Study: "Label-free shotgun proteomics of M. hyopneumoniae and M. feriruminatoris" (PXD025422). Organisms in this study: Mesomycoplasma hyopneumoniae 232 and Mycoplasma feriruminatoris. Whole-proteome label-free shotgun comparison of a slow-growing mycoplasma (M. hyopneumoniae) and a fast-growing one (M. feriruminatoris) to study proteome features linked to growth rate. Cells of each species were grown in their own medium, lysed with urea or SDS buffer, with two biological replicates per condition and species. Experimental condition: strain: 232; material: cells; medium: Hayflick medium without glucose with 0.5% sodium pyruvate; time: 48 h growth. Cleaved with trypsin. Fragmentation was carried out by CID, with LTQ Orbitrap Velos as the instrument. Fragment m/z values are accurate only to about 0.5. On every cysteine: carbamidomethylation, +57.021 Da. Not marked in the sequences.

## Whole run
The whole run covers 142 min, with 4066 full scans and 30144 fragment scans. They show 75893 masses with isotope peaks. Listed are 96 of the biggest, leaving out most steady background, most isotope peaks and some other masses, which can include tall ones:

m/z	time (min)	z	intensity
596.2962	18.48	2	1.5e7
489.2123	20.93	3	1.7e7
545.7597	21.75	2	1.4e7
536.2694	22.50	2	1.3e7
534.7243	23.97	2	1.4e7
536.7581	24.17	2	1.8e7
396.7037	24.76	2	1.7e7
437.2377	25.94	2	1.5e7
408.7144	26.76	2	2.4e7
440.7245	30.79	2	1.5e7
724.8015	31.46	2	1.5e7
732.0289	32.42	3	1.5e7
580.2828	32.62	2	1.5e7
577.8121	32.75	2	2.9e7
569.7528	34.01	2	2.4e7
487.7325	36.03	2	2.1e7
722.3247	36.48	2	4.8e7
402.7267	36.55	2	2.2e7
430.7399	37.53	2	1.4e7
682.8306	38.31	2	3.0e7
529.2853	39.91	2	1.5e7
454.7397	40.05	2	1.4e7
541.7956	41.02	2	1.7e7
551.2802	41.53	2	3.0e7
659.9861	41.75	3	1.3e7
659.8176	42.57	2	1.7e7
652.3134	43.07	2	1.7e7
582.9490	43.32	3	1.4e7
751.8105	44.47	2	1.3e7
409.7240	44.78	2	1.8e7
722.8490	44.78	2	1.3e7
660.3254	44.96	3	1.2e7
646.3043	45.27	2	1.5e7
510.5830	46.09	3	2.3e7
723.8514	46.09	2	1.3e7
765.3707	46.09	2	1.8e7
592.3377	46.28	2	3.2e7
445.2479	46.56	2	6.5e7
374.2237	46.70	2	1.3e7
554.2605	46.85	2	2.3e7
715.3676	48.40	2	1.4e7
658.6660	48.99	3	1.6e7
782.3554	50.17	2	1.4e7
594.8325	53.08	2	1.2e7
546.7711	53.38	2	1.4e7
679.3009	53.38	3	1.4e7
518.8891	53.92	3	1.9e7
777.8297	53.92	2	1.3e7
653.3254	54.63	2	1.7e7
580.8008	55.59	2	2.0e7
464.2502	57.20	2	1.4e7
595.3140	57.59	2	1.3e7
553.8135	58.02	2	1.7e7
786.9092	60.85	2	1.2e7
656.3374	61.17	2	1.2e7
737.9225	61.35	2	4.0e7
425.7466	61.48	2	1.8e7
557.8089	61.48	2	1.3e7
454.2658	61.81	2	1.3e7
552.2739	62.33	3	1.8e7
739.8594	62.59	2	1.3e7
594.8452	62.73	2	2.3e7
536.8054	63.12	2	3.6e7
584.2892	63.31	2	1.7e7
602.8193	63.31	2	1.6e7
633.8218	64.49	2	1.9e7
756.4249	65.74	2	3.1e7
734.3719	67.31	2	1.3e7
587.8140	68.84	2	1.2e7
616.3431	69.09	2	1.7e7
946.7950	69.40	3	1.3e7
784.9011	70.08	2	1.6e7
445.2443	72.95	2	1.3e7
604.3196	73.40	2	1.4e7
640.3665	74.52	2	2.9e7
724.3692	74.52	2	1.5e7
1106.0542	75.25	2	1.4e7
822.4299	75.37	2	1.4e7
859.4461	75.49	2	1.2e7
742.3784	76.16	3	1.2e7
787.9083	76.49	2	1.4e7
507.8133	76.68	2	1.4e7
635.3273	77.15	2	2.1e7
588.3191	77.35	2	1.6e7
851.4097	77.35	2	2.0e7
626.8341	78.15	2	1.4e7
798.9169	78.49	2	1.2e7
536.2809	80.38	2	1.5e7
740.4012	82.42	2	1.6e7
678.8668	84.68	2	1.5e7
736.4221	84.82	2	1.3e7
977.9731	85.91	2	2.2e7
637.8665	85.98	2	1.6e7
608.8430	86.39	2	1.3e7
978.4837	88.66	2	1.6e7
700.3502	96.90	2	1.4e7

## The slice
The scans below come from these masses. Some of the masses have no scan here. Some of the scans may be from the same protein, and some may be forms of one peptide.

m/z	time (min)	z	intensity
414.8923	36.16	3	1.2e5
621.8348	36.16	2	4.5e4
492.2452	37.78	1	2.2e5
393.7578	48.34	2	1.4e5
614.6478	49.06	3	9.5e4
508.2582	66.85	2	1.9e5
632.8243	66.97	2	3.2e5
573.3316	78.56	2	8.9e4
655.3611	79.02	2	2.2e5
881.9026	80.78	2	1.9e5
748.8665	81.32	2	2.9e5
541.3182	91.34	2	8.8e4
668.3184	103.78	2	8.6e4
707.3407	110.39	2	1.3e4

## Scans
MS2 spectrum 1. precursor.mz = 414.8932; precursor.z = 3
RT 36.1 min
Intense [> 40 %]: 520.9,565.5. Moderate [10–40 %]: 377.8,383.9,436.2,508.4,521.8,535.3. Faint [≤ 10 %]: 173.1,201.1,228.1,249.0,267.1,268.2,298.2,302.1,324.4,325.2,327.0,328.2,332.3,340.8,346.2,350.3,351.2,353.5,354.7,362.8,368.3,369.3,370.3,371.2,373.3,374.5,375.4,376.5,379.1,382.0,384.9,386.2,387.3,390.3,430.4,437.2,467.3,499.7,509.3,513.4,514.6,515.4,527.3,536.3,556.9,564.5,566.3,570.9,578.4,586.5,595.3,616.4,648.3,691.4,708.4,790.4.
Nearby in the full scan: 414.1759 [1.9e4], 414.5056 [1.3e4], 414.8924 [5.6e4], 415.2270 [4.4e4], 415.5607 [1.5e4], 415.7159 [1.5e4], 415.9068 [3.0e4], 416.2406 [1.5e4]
Hits:
#1 INRPNLVCEK (prob. 0.95)
From: Asparagine--tRNA ligase (asnS_2, A0A223MAZ7, Mesomycoplasma hyopneumoniae)
Annotation:
b2 228.1
y3 436.2
y3 13C 437.2
y8^2 508.4
y4 535.3
y4 13C 536.3
y9^2 565.5
b5 595.3
y5 648.3
b6 708.4

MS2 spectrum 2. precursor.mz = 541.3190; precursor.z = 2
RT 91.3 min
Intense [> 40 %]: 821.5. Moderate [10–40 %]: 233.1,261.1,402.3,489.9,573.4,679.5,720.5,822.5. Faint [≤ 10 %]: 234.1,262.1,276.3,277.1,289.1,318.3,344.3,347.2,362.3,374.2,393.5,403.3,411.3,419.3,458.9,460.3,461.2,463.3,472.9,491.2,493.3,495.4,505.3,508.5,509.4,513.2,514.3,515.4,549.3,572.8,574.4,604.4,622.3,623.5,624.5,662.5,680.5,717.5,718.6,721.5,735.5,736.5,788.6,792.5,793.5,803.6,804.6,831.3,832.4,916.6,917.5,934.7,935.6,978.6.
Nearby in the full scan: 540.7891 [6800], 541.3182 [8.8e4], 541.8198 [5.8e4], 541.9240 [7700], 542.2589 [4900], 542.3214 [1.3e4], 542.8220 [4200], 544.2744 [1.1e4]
Hits:
#1 FITFLLAEK (prob. 0.99)
From: Asparagine--tRNA ligase (asnS_2, A0A223MAZ7, Mesomycoplasma hyopneumoniae)
Annotation:
a2 233.1
b2 261.1
y3 347.2
b3 362.3
y7-H2O^2 402.3
y7^2 411.3
y8-H2O^2 458.9
y4 460.3
y4 13C 461.2
b4-H2O 491.2
b4 509.4
y5 573.4
y5 13C 574.4
b5-H2O 604.4
b5 622.3
b5 13C 623.5
b6-H2O 717.5
b6-H2O 13C 718.6
y6 720.5
y6 13C 721.5
b6 735.5
b6 13C 736.5
y7-H2O 803.6
y7 821.5
y7 13C 822.5
y8 934.7

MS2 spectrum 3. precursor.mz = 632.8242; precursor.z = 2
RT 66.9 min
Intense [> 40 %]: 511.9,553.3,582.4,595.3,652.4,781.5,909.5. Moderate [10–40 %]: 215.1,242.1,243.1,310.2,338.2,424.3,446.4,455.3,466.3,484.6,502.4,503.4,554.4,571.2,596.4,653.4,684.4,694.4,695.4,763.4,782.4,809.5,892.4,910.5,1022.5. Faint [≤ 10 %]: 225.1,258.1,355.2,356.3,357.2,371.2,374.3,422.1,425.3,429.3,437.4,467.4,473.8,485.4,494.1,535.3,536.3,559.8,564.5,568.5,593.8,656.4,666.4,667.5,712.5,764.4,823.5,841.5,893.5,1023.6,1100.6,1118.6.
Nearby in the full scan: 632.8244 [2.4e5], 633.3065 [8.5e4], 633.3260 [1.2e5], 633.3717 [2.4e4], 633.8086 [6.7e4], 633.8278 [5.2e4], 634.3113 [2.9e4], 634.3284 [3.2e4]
Hits:
#1 ELIQEVENYK (prob. 0.99)
From: Asparagine--tRNA ligase (asnS_2, A0A223MAZ7, Mesomycoplasma hyopneumoniae)
Annotation:
a2 215.1
b2-H2O 225.1
y2 310.2
b3-H2O 338.2
b3 356.3
y3 424.3
y3 13C 425.3
y7-H2O^2 446.4
y7^2 455.3
b4-H2O 466.3
y8^2 511.9
y4-H2O 535.3
y4 553.3
y4 13C 554.4
y9^2 568.5
b5-H2O 595.3
b5-H2O 13C 596.4
y5 652.4
y5 13C 653.4
b6-H2O 694.4
b6-NH3 695.4
b6 712.5
y6-H2O 763.4
y6 781.5
y6 13C 782.4
b7-H2O 823.5
b7 841.5
y7-NH3 892.4
y7-NH3 13C 893.5
y7 909.5
y7 13C 910.5
y8 1022.5
y8 13C 1023.6
b9-H2O 1100.6

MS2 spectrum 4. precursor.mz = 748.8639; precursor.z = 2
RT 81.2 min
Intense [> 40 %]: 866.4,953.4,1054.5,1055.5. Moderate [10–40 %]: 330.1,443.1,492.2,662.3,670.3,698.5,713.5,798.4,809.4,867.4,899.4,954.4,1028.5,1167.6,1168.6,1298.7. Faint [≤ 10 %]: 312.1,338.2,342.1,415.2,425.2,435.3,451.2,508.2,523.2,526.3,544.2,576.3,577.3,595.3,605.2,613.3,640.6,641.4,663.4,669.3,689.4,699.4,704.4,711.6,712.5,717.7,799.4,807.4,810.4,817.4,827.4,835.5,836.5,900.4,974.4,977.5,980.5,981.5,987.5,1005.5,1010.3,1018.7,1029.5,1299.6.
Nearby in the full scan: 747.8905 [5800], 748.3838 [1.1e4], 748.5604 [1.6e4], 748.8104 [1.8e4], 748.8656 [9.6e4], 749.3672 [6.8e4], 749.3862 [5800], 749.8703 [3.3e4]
Hits:
#1 TPMITSGFGLGMER (prob. 0.99)
From: Asparagine--tRNA ligase (asnS_2, A0A223MAZ7, Mesomycoplasma hyopneumoniae)
Annotation:
b3-H2O 312.1
b3 330.1
a4 415.2
b4-H2O 425.2
y3 435.3
b4 443.1
y4 492.2
b5-H2O 526.3
b5 544.2
y5 605.2
b6-H2O 613.3
y6 662.3
y6 13C 663.4
b7-H2O 670.3
y13-H2O^2 689.4
y13^2 698.5
a8 807.4
y7 809.4
y7 13C 810.4
b8-H2O 817.4
b8 835.5
y8 866.4
y8 13C 867.4
y9 953.4
y9 13C 954.4
a10 977.5
b10-H2O 987.5
b10 1005.5
y10 1054.5
y10 13C 1055.5
y11 1167.6
y11 13C 1168.6
y12 1298.7
y12 13C 1299.6

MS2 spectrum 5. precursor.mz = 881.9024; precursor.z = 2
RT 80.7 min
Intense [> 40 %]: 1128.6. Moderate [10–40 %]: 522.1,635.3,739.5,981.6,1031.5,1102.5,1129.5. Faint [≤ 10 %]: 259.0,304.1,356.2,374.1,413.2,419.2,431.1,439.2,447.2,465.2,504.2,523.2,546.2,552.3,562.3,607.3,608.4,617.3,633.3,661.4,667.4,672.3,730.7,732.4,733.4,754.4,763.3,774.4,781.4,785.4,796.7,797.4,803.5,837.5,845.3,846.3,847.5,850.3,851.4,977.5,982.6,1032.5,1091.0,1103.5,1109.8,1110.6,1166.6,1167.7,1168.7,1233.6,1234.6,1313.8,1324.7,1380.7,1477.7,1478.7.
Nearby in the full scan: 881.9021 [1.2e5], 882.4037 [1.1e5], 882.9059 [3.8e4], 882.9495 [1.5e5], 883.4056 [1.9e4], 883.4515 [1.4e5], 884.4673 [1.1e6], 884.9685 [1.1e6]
Hits:
#1 VADPFMAYNSDIYEK (prob. 0.99)
From: Asparagine--tRNA ligase (asnS_2, A0A223MAZ7, Mesomycoplasma hyopneumoniae)
Annotation:
y3 439.2
y4 552.3
y10^2 617.3
b6 661.4
y5 667.4
b7 732.4
b7 13C 733.4
y12^2 739.5
y6 754.4
y7-NH3 851.4
y8 1031.5
y8 13C 1032.5
y9 1102.5
y9 13C 1103.5
y10 1233.6
y10 13C 1234.6
y12 1477.7
y12 13C 1478.7

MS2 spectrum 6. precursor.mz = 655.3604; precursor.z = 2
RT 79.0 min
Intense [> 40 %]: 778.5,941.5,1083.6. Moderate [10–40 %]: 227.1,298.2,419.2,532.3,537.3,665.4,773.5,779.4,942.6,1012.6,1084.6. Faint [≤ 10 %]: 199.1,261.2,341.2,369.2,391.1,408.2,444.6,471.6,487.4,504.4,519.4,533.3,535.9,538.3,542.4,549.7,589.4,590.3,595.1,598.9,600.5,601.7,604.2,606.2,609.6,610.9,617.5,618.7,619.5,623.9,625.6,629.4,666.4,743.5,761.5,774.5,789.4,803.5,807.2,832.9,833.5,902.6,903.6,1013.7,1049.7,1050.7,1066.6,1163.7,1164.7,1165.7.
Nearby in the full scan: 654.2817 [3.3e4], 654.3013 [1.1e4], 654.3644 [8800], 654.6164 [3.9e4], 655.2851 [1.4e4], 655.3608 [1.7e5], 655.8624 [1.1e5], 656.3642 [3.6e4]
Hits:
#1 IIAAYLQEFNK (prob. 0.99)
From: Asparagine--tRNA ligase (asnS_2, A0A223MAZ7, Mesomycoplasma hyopneumoniae)
Annotation:
a2 199.1
b2 227.1
y2 261.2
b3 298.2
b4 369.2
y3 408.2
a5 504.4
y4-H2O 519.4
b5 532.3
b5 13C 533.3
y4 537.3
y4 13C 538.3
y9^2 542.4
y10^2 598.9
y5 665.4
y5 13C 666.4
y6-NH3 761.5
b7 773.5
b7 13C 774.5
y6 778.5
y6 13C 779.4
b8 902.6
b8 13C 903.6
y7 941.5
y7 13C 942.6
y8 1012.6
y8 13C 1013.7
b9 1049.7
b9 13C 1050.7
y9-NH3 1066.6
y9 1083.6
y9 13C 1084.6
b10 1163.7

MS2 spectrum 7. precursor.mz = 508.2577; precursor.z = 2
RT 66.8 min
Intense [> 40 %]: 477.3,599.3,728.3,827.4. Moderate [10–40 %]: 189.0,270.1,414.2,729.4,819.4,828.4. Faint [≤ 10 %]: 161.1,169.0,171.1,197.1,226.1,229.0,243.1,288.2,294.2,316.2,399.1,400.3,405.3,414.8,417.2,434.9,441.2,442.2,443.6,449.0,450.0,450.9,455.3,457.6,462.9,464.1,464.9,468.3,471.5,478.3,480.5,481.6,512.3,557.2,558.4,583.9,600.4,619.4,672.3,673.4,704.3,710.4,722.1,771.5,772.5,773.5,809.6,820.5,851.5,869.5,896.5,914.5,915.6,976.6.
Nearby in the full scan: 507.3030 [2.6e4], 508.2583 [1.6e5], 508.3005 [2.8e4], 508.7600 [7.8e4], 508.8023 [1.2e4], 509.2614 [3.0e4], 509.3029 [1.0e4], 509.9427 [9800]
Hits:
#1 TSVESAFFK (prob. 0.99)
From: Asparagine--tRNA ligase (asnS_2, A0A223MAZ7, Mesomycoplasma hyopneumoniae)
Annotation:
a2 161.1
b2-H2O 171.1
b2 189.0
b3-H2O 270.1
b3 288.2
y2 294.2
y7^2 414.2
b4 417.2
y3 441.2
y3 13C 442.2
y4 512.3
b6-H2O 557.2
y5 599.3
y5 13C 600.4
b7-H2O 704.3
y6 728.3
y6 13C 729.4
y7 827.4
y7 13C 828.4
b8 869.5
y8-H2O 896.5
y8 914.5
y8 13C 915.6

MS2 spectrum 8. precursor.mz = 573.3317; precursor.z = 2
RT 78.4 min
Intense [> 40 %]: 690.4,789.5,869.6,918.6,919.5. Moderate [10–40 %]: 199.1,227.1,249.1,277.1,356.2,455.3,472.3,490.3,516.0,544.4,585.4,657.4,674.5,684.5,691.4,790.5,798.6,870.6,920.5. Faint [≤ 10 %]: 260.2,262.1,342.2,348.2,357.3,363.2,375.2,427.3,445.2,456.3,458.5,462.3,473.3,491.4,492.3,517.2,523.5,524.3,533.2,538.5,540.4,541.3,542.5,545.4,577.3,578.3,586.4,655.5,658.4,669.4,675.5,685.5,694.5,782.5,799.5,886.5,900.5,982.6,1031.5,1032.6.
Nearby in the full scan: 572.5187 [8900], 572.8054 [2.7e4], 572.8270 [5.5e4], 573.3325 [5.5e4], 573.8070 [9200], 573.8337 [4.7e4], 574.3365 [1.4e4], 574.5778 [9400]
Hits:
#1 YLANVLPDLK (prob. 0.99)
From: Asparagine--tRNA ligase (asnS_2, A0A223MAZ7, Mesomycoplasma hyopneumoniae)
Annotation:
a2 249.1
y2 260.2
b2 277.1
b3 348.2
y3 375.2
b4-NH3 445.2
y4-NH3 455.3
y4-NH3 13C 456.3
b4 462.3
y4 472.3
y4 13C 473.3
b5-NH3 544.4
b5-NH3 13C 545.4
y5 585.4
y5 13C 586.4
b6-NH3 657.4
b6-NH3 13C 658.4
b6 674.5
b6 13C 675.5
y6 684.5
y6 13C 685.5
y7 798.6
y7 13C 799.5
y8 869.6
y8 13C 870.6
b8 886.5

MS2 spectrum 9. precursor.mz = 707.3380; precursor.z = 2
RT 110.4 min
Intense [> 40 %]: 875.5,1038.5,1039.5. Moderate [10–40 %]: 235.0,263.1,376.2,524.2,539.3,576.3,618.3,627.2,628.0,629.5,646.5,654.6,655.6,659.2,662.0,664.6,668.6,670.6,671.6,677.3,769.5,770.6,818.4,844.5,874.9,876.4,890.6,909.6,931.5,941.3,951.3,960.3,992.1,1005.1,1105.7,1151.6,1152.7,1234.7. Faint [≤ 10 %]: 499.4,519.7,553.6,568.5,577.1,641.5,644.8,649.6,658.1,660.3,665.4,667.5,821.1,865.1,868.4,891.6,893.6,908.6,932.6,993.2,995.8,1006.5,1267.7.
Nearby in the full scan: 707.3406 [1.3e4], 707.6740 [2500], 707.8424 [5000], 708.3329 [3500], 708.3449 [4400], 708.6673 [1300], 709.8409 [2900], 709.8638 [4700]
Hits:
#1 DFIYGFFDYVK (prob. 0.99)
From: Asparagine--tRNA ligase (asnS_2, A0A223MAZ7, Mesomycoplasma hyopneumoniae)
Annotation:
b2 263.1
b3 376.2
y4 524.2
b4 539.3
y9^2 576.3
y6 818.4
y7 875.5
y7 13C 876.4
y8 1038.5
y8 13C 1039.5
y9 1151.6
y9 13C 1152.7
b10 1267.7

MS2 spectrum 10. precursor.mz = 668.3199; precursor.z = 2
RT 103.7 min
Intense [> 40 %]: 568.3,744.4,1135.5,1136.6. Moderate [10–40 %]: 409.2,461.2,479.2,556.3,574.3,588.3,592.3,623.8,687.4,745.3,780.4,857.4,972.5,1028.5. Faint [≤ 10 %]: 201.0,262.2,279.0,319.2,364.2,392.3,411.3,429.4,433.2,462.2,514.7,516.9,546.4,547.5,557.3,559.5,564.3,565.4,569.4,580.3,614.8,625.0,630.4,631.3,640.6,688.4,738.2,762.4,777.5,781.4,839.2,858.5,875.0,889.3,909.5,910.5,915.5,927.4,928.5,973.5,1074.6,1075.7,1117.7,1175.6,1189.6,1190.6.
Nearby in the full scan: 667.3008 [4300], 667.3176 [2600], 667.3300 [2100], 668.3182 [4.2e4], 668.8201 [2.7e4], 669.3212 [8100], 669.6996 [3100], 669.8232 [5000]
Hits:
#1 SIYDLGMFFDK (prob. 0.99)
From: Asparagine--tRNA ligase (asnS_2, A0A223MAZ7, Mesomycoplasma hyopneumoniae)
Annotation:
b2 201.0
y2 262.2
b3 364.2
y3-NH3 392.3
y3 409.2
y7^2 429.4
b4-H2O 461.2
b4 479.2
y4 556.3
y4 13C 557.3
a5 564.3
y9^2 568.3
b5-H2O 574.3
b5 592.3
b6-H2O 631.3
y5 687.4
y5 13C 688.4
y6 744.4
y6 13C 745.3
b7-H2O 762.4
b7 780.4
b7 13C 781.4
y7 857.4
y7 13C 858.5
b8-H2O 909.5
b8 927.4
b8 13C 928.5
y8 972.5
y8 13C 973.5
b9 1074.6
b9 13C 1075.7
y9 1135.5
y9 13C 1136.6
b10 1189.6
b10 13C 1190.6

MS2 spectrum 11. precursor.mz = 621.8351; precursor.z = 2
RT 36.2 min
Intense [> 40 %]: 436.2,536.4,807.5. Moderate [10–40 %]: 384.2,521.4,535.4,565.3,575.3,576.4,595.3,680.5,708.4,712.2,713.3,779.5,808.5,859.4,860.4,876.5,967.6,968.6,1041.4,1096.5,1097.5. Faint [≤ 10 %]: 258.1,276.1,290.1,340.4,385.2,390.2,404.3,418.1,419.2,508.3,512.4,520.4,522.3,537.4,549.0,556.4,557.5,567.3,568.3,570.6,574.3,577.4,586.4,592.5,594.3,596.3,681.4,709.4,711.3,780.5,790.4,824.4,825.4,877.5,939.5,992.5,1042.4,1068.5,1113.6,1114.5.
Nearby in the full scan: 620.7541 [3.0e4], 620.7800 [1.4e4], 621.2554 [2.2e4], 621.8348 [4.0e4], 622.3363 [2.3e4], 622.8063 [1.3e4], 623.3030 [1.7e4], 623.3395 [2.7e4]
The same neutral mass as scan 1, in a different charge state and at about the same time. Shared peaks include scan 1's b5, b6, y3, y4, y8^2 and y9^2.
Hits:
#1 INRPNLVCEK (prob. 0.99)
From: Asparagine--tRNA ligase (asnS_2, A0A223MAZ7, Mesomycoplasma hyopneumoniae)
Annotation:
y2-H2O 258.1
y2 276.1
b3 384.2
b3 13C 385.2
y3-H2O 418.1
y3-NH3 419.2
y3 436.2
y8^2 508.3
y4 535.4
y9^2 565.3
a5 567.3
b5 595.3
b5 13C 596.3
b6 708.4
b6 13C 709.4
a7 779.5
b7-NH3 790.4
b7 807.5
b7 13C 808.5
y7 859.4
y7 13C 860.4
a8 939.5
b8 967.6
b8 13C 968.6
a9 1068.5
b9 1096.5
b9 13C 1097.5

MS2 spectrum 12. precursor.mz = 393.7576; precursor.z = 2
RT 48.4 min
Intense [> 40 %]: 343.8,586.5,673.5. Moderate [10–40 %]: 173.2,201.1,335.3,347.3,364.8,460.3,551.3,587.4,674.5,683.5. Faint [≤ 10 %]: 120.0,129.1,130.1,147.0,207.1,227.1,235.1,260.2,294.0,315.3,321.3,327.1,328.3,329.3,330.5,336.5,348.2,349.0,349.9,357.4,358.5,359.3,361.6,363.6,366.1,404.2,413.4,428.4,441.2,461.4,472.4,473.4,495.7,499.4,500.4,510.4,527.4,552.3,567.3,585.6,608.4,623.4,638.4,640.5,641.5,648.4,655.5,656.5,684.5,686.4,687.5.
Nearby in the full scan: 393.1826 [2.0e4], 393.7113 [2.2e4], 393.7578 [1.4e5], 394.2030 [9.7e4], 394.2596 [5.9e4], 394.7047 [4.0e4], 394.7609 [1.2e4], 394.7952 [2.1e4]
Hits:
#1 ISNLVLK (prob. 0.99)
From: Asparagine--tRNA ligase (asnS_2, A0A223MAZ7, Mesomycoplasma hyopneumoniae)
Annotation:
a2 173.2
b2 201.1
y2 260.2
b3 315.3
y3 359.3
b4 428.4
y4 472.4
y4 13C 473.4
b5-NH3 510.4
b5 527.4
y5 586.5
y5 13C 587.4
b6-NH3 623.4
b6 640.5
b6 13C 641.5
y6-H2O 655.5
y6 673.5
y6 13C 674.5

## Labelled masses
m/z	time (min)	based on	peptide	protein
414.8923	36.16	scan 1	INRPNLVCEK	Asparagine--tRNA ligase (A0A223MAZ7)
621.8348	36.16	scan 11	INRPNLVCEK	Asparagine--tRNA ligase (A0A223MAZ7)
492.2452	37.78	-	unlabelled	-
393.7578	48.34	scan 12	ISNLVLK	Asparagine--tRNA ligase (A0A223MAZ7)
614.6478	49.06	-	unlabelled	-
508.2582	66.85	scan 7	TSVESAFFK	Asparagine--tRNA ligase (A0A223MAZ7)
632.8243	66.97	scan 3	ELIQEVENYK	Asparagine--tRNA ligase (A0A223MAZ7)
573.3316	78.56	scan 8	YLANVLPDLK	Asparagine--tRNA ligase (A0A223MAZ7)
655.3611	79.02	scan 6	IIAAYLQEFNK	Asparagine--tRNA ligase (A0A223MAZ7)
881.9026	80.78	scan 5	VADPFMAYNSDIYEK	Asparagine--tRNA ligase (A0A223MAZ7)
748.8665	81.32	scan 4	TPMITSGFGLGMER	Asparagine--tRNA ligase (A0A223MAZ7)
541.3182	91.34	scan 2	FITFLLAEK	Asparagine--tRNA ligase (A0A223MAZ7)
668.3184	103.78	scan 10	SIYDLGMFFDK	Asparagine--tRNA ligase (A0A223MAZ7)
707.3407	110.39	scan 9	DFIYGFFDYVK	Asparagine--tRNA ligase (A0A223MAZ7)

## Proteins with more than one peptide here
- Scans 1, 2, 3, 4, 5, 6, 7, 8, 9, 10, 11 and 12: 11 peptides of Asparagine--tRNA ligase (asnS_2, A0A223MAZ7, Mesomycoplasma hyopneumoniae). These scans cover residues 156-169, 204-214, 258-266, 311-319, 401-421, 425-435, 552-561, 592-598, 626-635 and 657-671 of its 739 residues.